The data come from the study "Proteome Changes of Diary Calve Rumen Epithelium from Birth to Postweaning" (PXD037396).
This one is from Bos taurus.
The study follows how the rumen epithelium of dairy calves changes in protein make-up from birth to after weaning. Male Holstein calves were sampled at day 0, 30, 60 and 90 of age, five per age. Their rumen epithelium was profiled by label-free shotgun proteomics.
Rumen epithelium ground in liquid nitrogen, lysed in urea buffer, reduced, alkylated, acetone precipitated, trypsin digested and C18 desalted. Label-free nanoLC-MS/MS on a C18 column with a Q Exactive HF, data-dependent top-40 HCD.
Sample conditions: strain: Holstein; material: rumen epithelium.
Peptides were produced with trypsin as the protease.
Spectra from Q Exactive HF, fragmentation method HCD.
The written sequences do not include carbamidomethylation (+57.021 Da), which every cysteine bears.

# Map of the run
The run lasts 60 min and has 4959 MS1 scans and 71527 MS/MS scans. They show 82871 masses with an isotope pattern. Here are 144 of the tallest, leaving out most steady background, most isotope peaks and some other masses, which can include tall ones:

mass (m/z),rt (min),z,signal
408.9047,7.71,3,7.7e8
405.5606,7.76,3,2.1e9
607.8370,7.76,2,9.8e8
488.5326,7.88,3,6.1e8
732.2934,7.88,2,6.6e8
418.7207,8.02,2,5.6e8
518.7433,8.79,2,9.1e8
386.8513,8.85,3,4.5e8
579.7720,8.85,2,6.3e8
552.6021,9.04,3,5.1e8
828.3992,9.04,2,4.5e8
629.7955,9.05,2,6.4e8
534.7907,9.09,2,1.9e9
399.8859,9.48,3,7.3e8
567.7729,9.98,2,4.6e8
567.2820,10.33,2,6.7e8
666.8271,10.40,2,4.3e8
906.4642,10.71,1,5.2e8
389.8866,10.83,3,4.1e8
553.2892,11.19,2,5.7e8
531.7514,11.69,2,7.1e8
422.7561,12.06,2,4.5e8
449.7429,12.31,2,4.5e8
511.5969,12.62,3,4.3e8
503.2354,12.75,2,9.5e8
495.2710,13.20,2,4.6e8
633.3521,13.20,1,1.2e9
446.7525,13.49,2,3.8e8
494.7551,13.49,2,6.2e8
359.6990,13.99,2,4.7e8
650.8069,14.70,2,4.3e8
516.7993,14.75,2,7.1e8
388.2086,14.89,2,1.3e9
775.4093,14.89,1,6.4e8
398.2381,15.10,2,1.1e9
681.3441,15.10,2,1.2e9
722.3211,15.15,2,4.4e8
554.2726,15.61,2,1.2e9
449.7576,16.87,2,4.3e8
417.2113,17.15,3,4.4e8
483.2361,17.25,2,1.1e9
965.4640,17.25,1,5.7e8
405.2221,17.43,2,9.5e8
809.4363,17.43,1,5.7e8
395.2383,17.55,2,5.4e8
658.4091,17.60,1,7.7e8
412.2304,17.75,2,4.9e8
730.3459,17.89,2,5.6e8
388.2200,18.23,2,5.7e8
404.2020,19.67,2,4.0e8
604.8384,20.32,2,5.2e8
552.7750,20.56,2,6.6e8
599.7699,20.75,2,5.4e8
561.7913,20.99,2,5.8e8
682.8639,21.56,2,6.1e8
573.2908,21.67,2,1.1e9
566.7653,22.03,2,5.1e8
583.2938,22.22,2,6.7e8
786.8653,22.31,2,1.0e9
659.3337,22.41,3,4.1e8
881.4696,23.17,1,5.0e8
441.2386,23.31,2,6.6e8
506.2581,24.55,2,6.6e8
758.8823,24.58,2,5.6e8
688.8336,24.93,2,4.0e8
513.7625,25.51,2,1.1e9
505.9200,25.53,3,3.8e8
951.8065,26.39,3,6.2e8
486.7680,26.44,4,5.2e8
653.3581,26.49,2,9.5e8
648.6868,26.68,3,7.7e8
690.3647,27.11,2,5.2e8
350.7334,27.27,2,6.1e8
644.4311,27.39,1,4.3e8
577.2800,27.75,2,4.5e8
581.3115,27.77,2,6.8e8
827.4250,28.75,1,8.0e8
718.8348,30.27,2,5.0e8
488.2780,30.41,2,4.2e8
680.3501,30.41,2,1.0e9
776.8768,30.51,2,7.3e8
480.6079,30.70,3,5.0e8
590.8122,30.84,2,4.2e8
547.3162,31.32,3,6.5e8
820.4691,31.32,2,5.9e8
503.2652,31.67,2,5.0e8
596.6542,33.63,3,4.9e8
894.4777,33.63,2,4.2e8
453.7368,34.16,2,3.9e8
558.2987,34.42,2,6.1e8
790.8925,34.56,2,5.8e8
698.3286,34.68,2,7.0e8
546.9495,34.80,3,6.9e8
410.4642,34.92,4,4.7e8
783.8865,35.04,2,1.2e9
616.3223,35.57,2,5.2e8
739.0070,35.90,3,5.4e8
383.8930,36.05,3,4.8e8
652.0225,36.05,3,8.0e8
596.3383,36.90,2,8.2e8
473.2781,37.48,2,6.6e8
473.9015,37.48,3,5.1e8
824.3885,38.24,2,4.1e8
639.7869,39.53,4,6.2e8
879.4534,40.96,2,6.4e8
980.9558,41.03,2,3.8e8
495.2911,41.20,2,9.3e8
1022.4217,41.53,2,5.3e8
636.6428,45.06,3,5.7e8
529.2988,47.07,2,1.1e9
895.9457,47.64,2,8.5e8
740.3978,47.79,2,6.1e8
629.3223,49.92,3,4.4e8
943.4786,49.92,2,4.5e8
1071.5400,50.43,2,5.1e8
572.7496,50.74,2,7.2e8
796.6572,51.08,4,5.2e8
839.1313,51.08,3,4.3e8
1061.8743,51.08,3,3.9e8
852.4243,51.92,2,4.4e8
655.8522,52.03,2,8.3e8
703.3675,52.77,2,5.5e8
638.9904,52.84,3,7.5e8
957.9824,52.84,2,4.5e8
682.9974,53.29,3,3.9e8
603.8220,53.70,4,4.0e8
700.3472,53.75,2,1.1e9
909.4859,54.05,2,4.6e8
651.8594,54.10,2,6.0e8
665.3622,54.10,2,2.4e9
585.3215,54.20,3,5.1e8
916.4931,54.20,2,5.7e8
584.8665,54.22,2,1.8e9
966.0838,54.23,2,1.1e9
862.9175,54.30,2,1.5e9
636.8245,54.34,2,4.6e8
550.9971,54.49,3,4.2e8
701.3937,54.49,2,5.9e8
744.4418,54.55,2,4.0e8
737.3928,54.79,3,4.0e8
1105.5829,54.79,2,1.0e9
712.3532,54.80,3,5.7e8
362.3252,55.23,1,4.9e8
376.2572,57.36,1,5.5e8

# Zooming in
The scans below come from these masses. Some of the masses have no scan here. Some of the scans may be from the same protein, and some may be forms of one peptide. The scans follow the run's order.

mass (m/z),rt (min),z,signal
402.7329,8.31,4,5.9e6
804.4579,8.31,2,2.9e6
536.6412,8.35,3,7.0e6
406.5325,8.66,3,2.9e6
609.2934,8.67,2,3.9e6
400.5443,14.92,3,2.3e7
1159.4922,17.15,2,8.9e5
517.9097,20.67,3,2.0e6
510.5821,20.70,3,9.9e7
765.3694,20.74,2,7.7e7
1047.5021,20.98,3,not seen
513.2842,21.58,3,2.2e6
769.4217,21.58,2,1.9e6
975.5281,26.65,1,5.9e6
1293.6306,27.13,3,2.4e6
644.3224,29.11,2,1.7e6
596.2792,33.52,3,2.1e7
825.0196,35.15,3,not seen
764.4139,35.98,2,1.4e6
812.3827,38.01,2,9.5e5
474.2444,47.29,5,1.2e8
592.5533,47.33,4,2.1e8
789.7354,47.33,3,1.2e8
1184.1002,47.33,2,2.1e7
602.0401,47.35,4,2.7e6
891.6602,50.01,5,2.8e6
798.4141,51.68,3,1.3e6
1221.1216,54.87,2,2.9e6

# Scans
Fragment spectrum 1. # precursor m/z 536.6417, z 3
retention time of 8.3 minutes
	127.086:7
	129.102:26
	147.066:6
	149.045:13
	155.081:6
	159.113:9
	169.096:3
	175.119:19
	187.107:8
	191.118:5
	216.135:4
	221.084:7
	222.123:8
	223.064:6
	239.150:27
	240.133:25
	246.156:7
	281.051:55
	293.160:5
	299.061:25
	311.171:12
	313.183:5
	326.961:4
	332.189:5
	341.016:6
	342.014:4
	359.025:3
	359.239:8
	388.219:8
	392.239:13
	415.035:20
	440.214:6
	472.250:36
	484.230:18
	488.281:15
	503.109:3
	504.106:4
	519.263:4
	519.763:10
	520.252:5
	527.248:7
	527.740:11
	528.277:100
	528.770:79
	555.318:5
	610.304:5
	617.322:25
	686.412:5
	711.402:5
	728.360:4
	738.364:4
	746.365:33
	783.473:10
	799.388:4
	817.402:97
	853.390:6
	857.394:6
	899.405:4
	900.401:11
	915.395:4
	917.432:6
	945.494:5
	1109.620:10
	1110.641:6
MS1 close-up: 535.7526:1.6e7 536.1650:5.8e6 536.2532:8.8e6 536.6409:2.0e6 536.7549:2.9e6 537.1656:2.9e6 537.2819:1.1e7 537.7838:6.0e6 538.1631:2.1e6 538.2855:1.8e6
Labelled peaks:
y4	388.219
y7 +AVK	686.412
y8 +P	783.473
y8(2+)	392.239
y12	1109.620
y12(2+)	555.318
y15(2+) +PSK	711.402
b2 +VS	187.107
y1-H2O	129.102
y2-H2O	216.135
b2-H2O	169.096
a2	159.113
Candidate: VSPSKPASAPAVKPGSK 0.90

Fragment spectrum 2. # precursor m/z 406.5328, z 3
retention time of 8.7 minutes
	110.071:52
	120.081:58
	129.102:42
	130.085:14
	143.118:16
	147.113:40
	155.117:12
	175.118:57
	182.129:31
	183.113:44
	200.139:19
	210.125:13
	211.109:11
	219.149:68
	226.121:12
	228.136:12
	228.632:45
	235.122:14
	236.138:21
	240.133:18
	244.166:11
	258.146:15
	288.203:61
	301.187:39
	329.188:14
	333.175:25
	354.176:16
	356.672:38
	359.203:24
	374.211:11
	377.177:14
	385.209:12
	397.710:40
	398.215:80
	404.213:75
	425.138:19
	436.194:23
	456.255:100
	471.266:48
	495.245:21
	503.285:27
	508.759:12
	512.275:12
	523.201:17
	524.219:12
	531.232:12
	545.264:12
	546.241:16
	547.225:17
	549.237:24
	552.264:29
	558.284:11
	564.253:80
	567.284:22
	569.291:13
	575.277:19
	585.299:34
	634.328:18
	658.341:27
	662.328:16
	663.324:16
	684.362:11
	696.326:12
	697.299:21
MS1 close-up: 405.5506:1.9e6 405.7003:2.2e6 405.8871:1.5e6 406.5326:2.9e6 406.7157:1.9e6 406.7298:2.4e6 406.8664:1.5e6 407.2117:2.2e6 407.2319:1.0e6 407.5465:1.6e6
Labelled peaks:
y1 +K	147.113
y3 +GE	333.175
y4 +A	404.213
y5 +V	503.285
y6 +M	634.328
b2 +EK	258.146
b4(2+) +NP	235.122
y1-H2O	129.102
y1-NH3	130.085
b2-H2O	240.133
b3-H2O	354.176
b4-H2O(2+)	226.121
b6-H2O	697.299
Candidate: EKNPDMVAGEK 0.99

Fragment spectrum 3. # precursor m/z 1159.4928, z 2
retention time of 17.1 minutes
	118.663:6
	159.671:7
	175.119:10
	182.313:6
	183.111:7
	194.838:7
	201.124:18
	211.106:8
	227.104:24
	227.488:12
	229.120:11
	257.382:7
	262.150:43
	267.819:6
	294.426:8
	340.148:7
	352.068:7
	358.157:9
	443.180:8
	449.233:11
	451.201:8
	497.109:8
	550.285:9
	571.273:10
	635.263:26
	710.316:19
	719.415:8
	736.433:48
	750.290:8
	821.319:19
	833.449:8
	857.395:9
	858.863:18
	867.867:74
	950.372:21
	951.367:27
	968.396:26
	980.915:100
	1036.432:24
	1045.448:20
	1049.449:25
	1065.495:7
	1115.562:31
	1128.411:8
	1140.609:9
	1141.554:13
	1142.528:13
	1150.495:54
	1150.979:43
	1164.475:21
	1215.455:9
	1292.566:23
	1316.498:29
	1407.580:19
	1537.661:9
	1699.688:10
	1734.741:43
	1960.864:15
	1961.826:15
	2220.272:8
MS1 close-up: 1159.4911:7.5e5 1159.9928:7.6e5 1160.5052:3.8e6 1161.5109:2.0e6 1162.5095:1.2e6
Labelled peaks:
y1 +R	175.119
y2 +S	262.150
y5 +EED	635.263
y6 +D	750.290
y7 +A	821.319
y8 +E	950.372
y9 +V	1049.449
y10 +D	1164.475
y11 +K	1292.566
y12 +D	1407.580
y15 +PTE	1734.741
y15(2+)	867.867
y17 +PE	1960.864
y17(2+)	980.915
y18(2+) +E	1045.448
b2 +EV	229.120
b3 +E	358.157
y15-H2O(2+)	858.863
y18-H2O(2+)	1036.432
b2-H2O	211.106
b3-H2O	340.148
a2	201.124
p-H2O(2+)	1150.495
p-NH3(2+)	1150.979
int EP	227.104
int PTED	443.180
int PTEDK	571.273
Candidate: EVEPEPTEDKDVEADEEDSR 0.99

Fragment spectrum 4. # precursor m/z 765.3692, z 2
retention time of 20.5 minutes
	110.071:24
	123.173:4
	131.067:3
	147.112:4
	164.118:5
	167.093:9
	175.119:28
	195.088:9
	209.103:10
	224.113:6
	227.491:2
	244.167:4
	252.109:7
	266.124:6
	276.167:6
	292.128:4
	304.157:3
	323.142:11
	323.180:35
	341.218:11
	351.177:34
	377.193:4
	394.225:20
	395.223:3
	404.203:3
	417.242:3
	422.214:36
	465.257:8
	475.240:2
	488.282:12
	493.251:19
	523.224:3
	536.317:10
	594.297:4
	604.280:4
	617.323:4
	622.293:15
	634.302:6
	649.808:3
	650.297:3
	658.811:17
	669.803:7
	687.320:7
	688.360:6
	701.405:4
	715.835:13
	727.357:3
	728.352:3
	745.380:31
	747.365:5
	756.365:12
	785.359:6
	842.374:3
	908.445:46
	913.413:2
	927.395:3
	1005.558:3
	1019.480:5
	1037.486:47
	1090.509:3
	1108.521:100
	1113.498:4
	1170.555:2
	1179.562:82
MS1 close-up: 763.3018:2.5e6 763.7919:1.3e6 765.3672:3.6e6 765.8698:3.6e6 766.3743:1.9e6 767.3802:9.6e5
Labelled peaks:
y1 +R	175.119
y2 +E	304.157
y3 +L	417.242
y4 +A	488.282
y5 +E	617.323
y6 +A	688.360
y7 +G	745.380
y8 +Y	908.445
y9 +E	1037.486
y10 +A	1108.521
y11 +A	1179.562
y12(2+) +H	658.811
y13(2+) +G	687.320
y14(2+) +G	715.835
b4	351.177
b5 +A	422.214
b6 +A	493.251
b7 +E	622.293
b8 +Y	785.359
b9 +G	842.374
b10 +A	913.413
b12 +EA	1113.498
y7-NH3	728.352
y9-H2O	1019.480
y10-H2O	1090.509
y12-H2O(2+)	649.808
y12-NH3(2+)	650.297
b5-H2O	404.203
b6-H2O	475.240
b7-H2O	604.280
a4	323.180
a6	465.257
a7	594.297
p-H2O(2+)	756.365
int GH-CO	167.093
int GH	195.088
int HA	209.103
int GGH	252.109
int GHA	266.124
int YGA	292.128
H immonium	110.071
Candidate: VGGHAAEYGAEALER 0.99

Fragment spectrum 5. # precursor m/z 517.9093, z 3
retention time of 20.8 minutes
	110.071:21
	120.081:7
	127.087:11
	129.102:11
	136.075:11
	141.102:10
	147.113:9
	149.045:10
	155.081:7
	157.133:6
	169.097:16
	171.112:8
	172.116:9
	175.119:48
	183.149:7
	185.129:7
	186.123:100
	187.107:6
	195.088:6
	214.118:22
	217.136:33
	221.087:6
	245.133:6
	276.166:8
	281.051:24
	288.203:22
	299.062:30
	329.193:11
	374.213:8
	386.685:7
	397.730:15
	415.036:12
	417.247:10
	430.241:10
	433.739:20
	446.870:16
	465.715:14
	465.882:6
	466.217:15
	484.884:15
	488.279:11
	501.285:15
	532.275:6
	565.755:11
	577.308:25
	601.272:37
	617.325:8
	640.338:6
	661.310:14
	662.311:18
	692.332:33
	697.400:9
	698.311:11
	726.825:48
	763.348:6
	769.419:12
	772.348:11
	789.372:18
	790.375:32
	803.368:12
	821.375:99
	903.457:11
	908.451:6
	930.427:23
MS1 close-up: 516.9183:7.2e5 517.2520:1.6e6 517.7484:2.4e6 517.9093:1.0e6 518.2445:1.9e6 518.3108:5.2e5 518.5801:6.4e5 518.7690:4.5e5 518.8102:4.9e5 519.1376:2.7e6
Compared with scan 4, this peptide measures about 21.98 Da heavier. The peaks in common include that scan's y1, y3, y4, y5 and y8. Shifted by that mass, divided by the ion's charge: that scan's y13(2+) to 698.311, y14(2+) to 726.825.
Labelled peaks:
y1 +R	175.119
y3 +LE	417.247
y4 +A	488.279
y5 +E	617.325
y8 +YGA	908.451
y10(2+) +AE(na)	565.755
y11(2+) +A	601.272
y12(3+) +H	446.870
y13(2+) +G	698.311
y13(3+)	465.882
y14(2+) +G	726.825
y14(3+)	484.884
b3 +VGG	214.118
a2	129.102
a3	186.123
H immonium	110.071
Y immonium	136.075
Candidate: VGGHAAEYGAEALER + a sodium ion in place of a proton (+21.982 Da) (site open) 0.90

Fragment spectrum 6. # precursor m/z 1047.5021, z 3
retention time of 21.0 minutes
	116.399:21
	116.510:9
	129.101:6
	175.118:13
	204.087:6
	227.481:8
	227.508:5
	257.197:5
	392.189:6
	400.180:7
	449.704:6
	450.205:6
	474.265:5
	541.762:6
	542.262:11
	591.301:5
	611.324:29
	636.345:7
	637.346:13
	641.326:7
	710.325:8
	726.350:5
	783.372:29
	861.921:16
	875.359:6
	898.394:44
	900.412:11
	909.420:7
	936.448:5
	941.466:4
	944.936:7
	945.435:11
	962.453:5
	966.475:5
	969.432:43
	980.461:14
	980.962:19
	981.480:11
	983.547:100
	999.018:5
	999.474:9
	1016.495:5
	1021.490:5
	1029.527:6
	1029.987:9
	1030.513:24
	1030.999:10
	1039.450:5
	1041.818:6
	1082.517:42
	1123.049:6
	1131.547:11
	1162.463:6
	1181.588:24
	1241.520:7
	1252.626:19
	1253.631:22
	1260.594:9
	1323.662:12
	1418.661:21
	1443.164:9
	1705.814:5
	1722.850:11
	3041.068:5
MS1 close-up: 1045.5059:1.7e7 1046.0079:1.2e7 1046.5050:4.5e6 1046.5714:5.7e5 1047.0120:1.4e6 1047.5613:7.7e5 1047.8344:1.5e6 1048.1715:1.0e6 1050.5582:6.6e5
Labelled peaks:
y1 +R	175.118
y4 +GIE	474.265
y5 +H	611.324
y6 +D	726.350
y7 +G	783.372
y7(2+)	392.189
y8 +N(deam)	898.394
y8(2+)	449.704
y9 +A	969.432
y10 +L	1082.517
y10(2+)	541.762
y11 +V	1181.588
y11(2+)	591.301
y12 +A	1252.626
y13 +A	1323.662
y17	1722.850
y17(2+)	861.921
b2 +KK	257.197
b2(2+)	129.101
b10	1131.547
b11 +E	1260.594
b13 +GT	1418.661
b17(2+)	909.420
b18(2+) +A	944.936
b19(2+) +A	980.461
b20(2+) +V	1029.987
y17-NH3	1705.814
b17-H2O(2+)	900.412
b20-NH3(2+)	1021.490
p-NH3(3+)	1041.818
int PSSQ	400.180
y8(2+)+i	450.205
b18(2+)+i	945.435
b19(2+)+i	980.962
y12+i	1253.631
Candidate: KKPCSDTSQVEGTPSSQAAVLAN(deam)GDHGIER 0.99

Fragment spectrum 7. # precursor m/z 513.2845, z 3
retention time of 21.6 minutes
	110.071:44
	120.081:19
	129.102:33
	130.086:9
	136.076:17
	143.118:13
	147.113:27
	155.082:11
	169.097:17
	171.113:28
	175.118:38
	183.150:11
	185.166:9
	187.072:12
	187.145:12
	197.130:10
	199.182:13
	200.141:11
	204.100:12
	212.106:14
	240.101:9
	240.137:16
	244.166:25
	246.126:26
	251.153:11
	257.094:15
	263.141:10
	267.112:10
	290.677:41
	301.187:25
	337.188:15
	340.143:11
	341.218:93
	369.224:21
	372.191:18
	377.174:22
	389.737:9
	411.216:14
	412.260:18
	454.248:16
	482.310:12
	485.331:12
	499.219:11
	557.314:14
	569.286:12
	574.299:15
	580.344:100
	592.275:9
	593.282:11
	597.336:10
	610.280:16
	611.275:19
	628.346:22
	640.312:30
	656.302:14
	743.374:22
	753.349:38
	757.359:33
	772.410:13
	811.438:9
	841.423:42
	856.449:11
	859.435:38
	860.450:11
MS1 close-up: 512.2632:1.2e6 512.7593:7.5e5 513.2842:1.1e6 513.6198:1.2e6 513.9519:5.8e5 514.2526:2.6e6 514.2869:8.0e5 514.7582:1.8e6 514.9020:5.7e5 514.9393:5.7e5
Labelled peaks:
y1 +K	147.113
y2 +P	244.166
y3 +P	341.218
y3(2+)	171.113
y4 +A	412.260
y6 +PA	580.344
y6(2+)	290.677
b5	557.314
b6 +A	628.346
b8 +SG	772.410
b9 +S	859.435
y1-H2O	129.102
y1-NH3	130.086
b9-H2O	841.423
int PAAP	337.188
Candidate: KPMSLASGSVPAAPPK 0.99

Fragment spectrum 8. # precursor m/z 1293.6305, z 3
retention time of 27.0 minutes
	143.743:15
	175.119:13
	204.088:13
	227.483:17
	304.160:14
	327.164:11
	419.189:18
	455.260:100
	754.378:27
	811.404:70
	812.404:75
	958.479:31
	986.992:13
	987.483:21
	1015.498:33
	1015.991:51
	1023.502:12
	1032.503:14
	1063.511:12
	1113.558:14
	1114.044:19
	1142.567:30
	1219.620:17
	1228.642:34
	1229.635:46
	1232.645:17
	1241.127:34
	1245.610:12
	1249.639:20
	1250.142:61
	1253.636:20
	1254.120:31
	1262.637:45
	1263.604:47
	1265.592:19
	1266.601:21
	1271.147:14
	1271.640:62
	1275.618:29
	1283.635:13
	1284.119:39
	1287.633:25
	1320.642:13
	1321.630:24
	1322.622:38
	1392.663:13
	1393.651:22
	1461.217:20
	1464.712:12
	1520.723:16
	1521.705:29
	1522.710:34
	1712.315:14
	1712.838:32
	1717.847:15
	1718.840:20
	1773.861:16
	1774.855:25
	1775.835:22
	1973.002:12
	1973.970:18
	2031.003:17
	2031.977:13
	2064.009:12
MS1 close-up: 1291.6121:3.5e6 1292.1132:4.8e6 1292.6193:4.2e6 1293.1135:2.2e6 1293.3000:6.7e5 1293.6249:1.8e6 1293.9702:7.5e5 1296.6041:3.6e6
Labelled peaks:
y4	455.260
y11	1113.558
y21	2064.009
y21(2+)	1032.503
y26(2+)	1253.636
b9	958.479
b11 +PS	1142.567
b22(2+)	1114.044
b35(2+)	1712.315
y21-H2O(2+)	1023.502
y36-NH3(2+)	1774.855
p-NH3(3+)	1287.633
Candidate: KPSSQTSELPSETSGVAKPEEGPPTGSVSGNDITAPPNK via the M+1 peak 0.30

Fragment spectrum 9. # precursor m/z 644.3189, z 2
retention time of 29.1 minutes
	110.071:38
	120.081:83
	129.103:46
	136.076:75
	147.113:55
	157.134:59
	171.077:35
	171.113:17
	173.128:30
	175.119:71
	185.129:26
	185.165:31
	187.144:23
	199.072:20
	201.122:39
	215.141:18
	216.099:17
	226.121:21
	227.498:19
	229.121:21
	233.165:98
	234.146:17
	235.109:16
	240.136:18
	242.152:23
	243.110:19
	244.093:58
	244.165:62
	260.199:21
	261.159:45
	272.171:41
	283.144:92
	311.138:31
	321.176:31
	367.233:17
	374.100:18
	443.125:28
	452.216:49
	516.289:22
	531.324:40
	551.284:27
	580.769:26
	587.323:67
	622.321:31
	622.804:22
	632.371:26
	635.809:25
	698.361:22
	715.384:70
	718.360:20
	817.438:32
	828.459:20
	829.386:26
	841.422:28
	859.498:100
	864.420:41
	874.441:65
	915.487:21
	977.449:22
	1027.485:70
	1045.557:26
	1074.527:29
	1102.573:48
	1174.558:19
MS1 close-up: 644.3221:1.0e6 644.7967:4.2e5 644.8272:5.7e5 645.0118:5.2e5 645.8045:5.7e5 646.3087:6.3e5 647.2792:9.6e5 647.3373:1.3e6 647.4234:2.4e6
Labelled peaks:
y1 +K	147.113
y2 +S	234.146
y3 +S	321.176
y4 +M	452.216
y5 +V	551.284
y6 +A	622.321
y8 +NQ	864.420
y9 +Y	1027.485
y10 +F	1174.558
b2 +IF	261.159
y1-H2O	129.103
a2	233.165
p-NH3(2+)	635.809
F immonium	120.081
Y immonium	136.076
Candidate: IFYNQAVMSSK 0.99

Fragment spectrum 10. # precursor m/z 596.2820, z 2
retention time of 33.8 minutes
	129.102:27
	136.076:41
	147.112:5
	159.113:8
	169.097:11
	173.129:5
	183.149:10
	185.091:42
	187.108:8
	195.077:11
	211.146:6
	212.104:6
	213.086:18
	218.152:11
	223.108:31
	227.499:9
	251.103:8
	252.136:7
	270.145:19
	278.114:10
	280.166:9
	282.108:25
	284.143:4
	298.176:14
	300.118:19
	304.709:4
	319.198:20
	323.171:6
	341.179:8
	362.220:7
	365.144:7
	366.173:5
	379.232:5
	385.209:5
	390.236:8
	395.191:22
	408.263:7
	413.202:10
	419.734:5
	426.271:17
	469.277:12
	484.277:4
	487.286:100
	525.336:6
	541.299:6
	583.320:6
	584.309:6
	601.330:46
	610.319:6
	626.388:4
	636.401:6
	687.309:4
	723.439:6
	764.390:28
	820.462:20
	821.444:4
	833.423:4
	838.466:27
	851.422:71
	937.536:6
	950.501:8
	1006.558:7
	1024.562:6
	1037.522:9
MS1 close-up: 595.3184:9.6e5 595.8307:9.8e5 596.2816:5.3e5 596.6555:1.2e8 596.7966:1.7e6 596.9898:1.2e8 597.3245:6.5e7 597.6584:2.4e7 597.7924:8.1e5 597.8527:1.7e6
Labelled peaks: none made
Candidate: unknown
Some peaks fit a peptide that may have been co-isolated: DPSLKPLSVSYNPATAK (3+, m/z 596.66): y1 147.112, b2 213.086, y2 218.152, b3 300.118, y3 319.198, y4 390.236, b4 413.202, y5 487.286, b5 541.299, y6 601.330, y7 764.390, b8 838.466, y8 851.422, b9 937.536, y9 950.501, b10 1024.562, y10 1037.522

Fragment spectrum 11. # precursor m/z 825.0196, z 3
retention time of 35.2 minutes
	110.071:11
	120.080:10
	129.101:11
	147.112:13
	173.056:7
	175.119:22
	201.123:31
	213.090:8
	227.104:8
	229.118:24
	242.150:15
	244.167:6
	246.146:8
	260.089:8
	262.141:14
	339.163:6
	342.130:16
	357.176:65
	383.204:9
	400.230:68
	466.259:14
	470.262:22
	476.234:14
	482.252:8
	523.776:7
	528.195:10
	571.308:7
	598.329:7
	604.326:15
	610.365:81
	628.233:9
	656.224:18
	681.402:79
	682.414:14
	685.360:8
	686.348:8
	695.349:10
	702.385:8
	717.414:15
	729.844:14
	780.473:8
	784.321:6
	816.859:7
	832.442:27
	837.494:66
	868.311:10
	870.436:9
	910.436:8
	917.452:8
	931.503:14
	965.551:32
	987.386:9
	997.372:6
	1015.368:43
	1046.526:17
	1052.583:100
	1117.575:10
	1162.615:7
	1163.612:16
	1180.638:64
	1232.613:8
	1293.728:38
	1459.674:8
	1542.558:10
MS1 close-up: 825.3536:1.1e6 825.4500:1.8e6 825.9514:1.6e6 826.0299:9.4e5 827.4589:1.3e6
Labelled peaks:
y1 +K	147.112
y2 +D	262.141
y4 +DV	476.234
y5 +K	604.326
y6 +L	717.414
y7 +D	832.442
y8 +V	931.503
y8(2+)	466.259
y9 +D	1046.526
y9(2+)	523.776
y10 +A	1117.575
y11 +D	1232.613
y13(2+) +PE	729.844
b2 +DG	173.056
b3 +S	260.089
b7	656.224
b9 +PD	868.311
b10 +F	1015.368
b15	1542.558
y1-H2O	129.101
b10-H2O	997.372
a7	628.233
a10	987.386
int PED	342.130
int PEDAD	528.195
H immonium	110.071
F immonium	120.080
Candidate: DGSGDSHPDFPEDADVDLKDVDK 0.99

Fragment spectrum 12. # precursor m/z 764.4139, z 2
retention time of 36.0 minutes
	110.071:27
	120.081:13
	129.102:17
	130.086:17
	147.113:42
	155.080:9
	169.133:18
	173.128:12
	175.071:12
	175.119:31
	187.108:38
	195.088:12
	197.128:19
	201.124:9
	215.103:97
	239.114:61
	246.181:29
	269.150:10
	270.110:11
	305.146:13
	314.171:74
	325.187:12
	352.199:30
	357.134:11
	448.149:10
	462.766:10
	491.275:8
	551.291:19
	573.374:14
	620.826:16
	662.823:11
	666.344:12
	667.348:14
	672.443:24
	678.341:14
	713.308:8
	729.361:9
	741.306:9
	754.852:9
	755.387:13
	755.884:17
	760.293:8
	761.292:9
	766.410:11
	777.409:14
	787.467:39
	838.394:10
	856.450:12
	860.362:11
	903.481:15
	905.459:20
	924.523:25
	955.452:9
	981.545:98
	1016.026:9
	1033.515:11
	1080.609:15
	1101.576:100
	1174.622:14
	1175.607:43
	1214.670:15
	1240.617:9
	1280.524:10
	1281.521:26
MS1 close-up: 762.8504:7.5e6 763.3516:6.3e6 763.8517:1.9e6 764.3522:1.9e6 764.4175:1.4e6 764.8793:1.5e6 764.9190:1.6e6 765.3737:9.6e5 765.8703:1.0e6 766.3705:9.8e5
Labelled peaks:
y1 +K	147.113
y2 +V	246.181
y8	905.459
y10 +PV	1101.576
y10(2+)	551.291
y11 +L	1214.670
b2 +DV	215.103
b3 +V	314.171
y1-H2O	129.102
y1-NH3	130.086
a2	187.108
int PVQ	325.187
Candidate: DVVLPVQTEETAVK 0.99

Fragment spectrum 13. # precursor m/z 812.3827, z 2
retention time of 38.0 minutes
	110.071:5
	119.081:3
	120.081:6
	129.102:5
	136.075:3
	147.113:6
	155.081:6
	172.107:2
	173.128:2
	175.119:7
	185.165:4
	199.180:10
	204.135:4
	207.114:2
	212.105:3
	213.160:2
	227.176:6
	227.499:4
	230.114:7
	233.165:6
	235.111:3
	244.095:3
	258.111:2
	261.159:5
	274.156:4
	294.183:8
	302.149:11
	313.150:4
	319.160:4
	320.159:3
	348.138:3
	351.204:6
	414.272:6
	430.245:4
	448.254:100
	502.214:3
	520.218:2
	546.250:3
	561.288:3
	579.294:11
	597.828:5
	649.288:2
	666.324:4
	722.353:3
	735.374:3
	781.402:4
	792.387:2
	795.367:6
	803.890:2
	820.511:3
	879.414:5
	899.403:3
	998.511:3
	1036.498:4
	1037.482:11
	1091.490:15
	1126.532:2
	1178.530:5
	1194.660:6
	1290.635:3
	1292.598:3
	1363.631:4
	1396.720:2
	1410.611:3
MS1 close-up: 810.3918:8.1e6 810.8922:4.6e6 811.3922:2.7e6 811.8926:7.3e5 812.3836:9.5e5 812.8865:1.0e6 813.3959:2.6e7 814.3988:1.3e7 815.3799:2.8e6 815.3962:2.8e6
Labelled peaks:
y1 +R	175.119
y6	735.374
y7 +G	792.387
y8 +S	879.414
y10 +PD	1091.490
y10(2+)	546.250
y11 +S	1178.530
b2 +IF	261.159
a2	233.165
F immonium	120.081
Candidate: IFANSPDSGCVLGMR 0.99

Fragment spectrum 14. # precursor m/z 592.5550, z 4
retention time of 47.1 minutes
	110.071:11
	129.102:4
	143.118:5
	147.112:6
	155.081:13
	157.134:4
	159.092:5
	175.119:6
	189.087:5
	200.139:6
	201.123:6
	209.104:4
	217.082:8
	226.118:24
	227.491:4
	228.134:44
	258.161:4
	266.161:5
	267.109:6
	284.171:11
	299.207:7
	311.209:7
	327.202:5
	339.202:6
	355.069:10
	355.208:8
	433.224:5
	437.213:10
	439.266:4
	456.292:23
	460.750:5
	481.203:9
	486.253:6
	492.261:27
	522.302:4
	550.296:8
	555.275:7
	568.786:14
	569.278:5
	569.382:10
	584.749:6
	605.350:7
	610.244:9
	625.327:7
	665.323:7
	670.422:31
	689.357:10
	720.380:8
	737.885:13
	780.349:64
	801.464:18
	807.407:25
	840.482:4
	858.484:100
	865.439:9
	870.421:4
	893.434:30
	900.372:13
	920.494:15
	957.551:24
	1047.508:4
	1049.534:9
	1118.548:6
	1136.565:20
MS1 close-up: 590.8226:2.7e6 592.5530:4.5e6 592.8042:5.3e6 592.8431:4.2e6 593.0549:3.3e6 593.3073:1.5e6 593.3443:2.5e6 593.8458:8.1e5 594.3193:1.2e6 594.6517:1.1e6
Labelled peaks:
y1 +K	147.112
y2 +H	284.171
y3 +A	355.208
y5 +LH	605.350
y6 +D	720.380
y7 +S	807.407
y8 +L	920.494
y8(2+)	460.750
y9 +E	1049.534
y10 +S	1136.565
y10(2+)	568.786
y11(2+) +L	625.327
y13(2+) +GA	689.357
y14(2+) +P	737.885
b4	437.213
b5 +L	550.296
b6 +D	665.323
b7 +D	780.349
b8 +L	893.434
b10 +PG	1047.508
b11 +A	1118.548
y1-H2O	129.102
y2-H2O	266.161
a2	143.118
a5	522.302
a8	865.439
int PG	155.081
int SE-CO	189.087
int LS	201.123
int HA	209.104
int SE	217.082
int PGA	226.118
int EH	267.109
int LPGA	339.202
int HLDD	481.203
int PGALSE	555.275
H immonium	110.071
Candidate: AVEHLDDLPGALSELSDLHAHK 0.99

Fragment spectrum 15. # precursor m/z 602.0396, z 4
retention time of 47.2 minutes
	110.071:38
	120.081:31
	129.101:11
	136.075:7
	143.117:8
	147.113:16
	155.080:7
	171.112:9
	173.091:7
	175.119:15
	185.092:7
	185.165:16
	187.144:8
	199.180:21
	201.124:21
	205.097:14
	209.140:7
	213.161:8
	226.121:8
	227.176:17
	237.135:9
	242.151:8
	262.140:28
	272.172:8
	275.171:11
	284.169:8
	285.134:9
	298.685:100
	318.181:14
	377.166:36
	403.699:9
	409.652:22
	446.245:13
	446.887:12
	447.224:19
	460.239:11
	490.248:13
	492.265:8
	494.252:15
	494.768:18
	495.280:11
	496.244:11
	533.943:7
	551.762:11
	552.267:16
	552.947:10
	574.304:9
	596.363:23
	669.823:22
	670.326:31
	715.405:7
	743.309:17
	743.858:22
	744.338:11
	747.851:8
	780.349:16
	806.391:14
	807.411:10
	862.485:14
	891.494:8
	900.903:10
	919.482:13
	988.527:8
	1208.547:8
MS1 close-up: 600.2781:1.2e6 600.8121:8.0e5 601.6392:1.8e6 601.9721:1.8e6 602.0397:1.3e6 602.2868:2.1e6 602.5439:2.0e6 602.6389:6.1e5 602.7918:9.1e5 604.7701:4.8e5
Labelled peaks:
y1 +K	147.113
y2 +H	284.169
y4 +HA	492.265
y7 +SDL	807.411
b2 +AV	171.112
b7	780.349
b8(2+) +L	447.224
b17(2+)	900.903
y1-H2O	129.101
y14-H2O(2+)	747.851
a2	143.117
H immonium	110.071
Candidate: AVEHLDDLPGALSELSDLHAHK + a calcium ion in place of two protons (+37.947 Da) (site open) 0.40

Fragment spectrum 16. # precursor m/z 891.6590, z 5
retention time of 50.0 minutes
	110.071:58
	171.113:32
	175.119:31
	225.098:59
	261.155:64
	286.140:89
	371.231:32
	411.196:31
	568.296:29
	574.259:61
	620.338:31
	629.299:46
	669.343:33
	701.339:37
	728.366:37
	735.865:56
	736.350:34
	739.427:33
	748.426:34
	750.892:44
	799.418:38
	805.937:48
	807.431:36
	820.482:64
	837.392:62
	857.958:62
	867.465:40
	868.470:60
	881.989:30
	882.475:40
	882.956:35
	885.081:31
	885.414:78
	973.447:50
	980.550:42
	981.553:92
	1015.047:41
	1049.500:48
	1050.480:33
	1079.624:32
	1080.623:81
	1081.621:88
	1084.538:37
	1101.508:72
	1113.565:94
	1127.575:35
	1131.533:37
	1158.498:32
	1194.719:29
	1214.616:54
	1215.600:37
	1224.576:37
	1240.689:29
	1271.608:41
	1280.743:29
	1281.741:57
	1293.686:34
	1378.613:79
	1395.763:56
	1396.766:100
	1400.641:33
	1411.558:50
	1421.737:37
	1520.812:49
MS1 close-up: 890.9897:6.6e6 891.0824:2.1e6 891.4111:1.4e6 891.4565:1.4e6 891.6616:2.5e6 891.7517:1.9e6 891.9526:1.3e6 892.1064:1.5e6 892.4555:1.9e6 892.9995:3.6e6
Labelled peaks:
y1 +R	175.119
y8	820.482
y12(2+)	620.338
y14(2+) +NF	750.892
y15(2+) +L	807.431
y16(2+) +T	857.958
y19(2+) +SNL	1015.047
b14(2+)	837.392
b6-NH3	736.350
H immonium	110.071
Candidate: ETAHWKPPPWNDVDPPKDTLVSNLTLNFGPQHPAAHGVLR via the M+2 peak 0.55

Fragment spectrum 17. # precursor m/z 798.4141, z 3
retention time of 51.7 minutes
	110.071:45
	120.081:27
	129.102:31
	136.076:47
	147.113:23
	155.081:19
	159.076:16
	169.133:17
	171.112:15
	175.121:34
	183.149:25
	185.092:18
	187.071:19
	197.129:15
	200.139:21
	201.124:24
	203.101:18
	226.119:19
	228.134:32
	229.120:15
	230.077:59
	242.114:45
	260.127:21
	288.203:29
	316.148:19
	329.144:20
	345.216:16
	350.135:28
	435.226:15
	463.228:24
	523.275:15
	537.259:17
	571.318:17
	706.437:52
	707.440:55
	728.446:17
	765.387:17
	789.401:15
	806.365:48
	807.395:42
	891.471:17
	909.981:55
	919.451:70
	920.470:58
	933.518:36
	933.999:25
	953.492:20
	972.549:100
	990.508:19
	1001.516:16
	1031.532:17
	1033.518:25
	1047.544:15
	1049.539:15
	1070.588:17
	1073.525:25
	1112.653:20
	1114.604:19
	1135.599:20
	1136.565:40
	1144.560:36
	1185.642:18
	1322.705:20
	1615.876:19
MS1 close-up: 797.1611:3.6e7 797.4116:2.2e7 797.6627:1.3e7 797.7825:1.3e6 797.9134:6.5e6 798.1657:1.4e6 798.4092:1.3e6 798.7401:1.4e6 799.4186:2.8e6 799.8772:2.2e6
Labelled peaks: none made
Candidate: none found

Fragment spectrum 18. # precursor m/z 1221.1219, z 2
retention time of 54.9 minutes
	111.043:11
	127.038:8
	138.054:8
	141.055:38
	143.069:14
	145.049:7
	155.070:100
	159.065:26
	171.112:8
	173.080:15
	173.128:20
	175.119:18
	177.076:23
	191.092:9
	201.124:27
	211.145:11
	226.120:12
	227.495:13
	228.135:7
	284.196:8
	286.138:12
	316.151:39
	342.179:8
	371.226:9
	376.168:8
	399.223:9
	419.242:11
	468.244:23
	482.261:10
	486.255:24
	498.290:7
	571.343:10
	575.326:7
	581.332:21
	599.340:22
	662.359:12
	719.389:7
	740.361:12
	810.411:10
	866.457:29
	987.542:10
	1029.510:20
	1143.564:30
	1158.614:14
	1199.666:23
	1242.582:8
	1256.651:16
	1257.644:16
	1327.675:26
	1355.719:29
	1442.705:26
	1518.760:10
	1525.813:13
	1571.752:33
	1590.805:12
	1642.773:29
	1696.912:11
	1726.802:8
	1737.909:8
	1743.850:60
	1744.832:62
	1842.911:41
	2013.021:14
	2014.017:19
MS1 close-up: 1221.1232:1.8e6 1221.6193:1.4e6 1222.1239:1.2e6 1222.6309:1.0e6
Labelled peaks:
y1 +R	175.119
y3 +ML	419.242
y5 +GV	575.326
y6 +S	662.359
y8 +GF	866.457
y9 +Y	1029.510
y10 +N	1143.564
y11 +L	1256.651
y12 +A	1327.675
y13 +D	1442.705
y14 +E	1571.752
y15 +A	1642.773
y16 +T	1743.850
y17 +V	1842.911
y19 +GI	2013.021
b2 +TV	201.124
b3 +D	316.151
b5 +IG	486.255
b6 +I	599.340
y16-NH3	1726.802
b5-H2O	468.244
b6-H2O	581.332
a2	173.128
a6	571.343
int IG	171.112
int LN	228.135
int IGI	284.196
int DIG	286.138
int GIVT	371.226
int DIGI	399.223
y11+i	1257.644
y19+i	2014.017
Candidate: TVDIGIVTAEDALNYGFSGVMLR 0.99

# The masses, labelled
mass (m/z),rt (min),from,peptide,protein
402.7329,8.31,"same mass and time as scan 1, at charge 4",VSPSKPASAPAVKPGSK,MAP4
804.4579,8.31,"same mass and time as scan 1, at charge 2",VSPSKPASAPAVKPGSK,MAP4
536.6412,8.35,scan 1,VSPSKPASAPAVKPGSK,MAP4
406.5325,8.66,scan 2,EKNPDMVAGEK,EIF2S2
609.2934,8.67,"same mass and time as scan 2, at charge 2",EKNPDMVAGEK,EIF2S2
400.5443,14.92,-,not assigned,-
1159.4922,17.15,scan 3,EVEPEPTEDKDVEADEEDSR,EIF2S2
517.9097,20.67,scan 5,VGGHAAEYGAEALER with a sodium ion in place of a proton (+21.982 Da); the site is not settled,HBA (or a close relative)
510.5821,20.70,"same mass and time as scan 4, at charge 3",VGGHAAEYGAEALER,HBA (or a close relative)
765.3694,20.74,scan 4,VGGHAAEYGAEALER,HBA (or a close relative)
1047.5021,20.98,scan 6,KKPCSDTSQVEGTPSSQAAVLAN(deam)GDHGIER,MAP4
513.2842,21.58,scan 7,KPMSLASGSVPAAPPK,MAP4
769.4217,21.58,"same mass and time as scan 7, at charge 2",KPMSLASGSVPAAPPK,MAP4
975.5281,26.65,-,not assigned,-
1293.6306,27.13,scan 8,KPSSQTSELPSETSGVAKPEEGPPTGSVSGNDITAPPNK via the M+1 peak (only a guess),"MAP4, if the peptide is right"
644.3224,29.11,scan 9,IFYNQAVMSSK,MCCC2
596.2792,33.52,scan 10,not assigned,-
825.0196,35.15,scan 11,DGSGDSHPDFPEDADVDLKDVDK,PPID
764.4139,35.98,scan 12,DVVLPVQTEETAVK,MAP4
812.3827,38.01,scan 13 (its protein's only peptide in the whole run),IFANSPDSGCVLGMR,PFKM (rests on one peptide)
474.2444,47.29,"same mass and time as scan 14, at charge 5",AVEHLDDLPGALSELSDLHAHK,HBA (or a close relative)
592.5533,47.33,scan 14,AVEHLDDLPGALSELSDLHAHK,HBA (or a close relative)
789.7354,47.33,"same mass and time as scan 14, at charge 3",AVEHLDDLPGALSELSDLHAHK,HBA (or a close relative)
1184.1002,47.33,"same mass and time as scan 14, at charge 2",AVEHLDDLPGALSELSDLHAHK,HBA (or a close relative)
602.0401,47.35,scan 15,"AVEHLDDLPGALSELSDLHAHK plus a calcium ion in place of two protons (+37.947 Da), site not determined (only a guess)","HBA (or a close relative), if the peptide is right"
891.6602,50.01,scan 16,ETAHWKPPPWNDVDPPKDTLVSNLTLNFGPQHPAAHGVLR via the M+2 peak (uncertain),"NDUFS2, if the peptide is right"
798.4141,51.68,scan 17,not assigned,-
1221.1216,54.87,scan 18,TVDIGIVTAEDALNYGFSGVMLR,NDUFS2

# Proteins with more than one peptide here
- Scans 1, 6, 7 and 12: 4 peptides of Microtubule-associated protein 4 (MAP4, P36225). These scans cover residues 64-93, 305-318, 686-701 and 733-749 of its 1072 residues. Scan 8 may belong here too.
- Scans 2 and 3: 2 peptides of Eukaryotic translation initiation factor 2 subunit 2 (EIF2S2, Q5E9D0). These scans cover residues 43-62 and 189-199 of its 333 residues.
- Scans 4, 5 and 14: 2 peptides of Hemoglobin subunit alpha (HBA, P01966). These scans cover residues 18-32 and 70-91 of its 142 residues. Scan 15 may belong here too.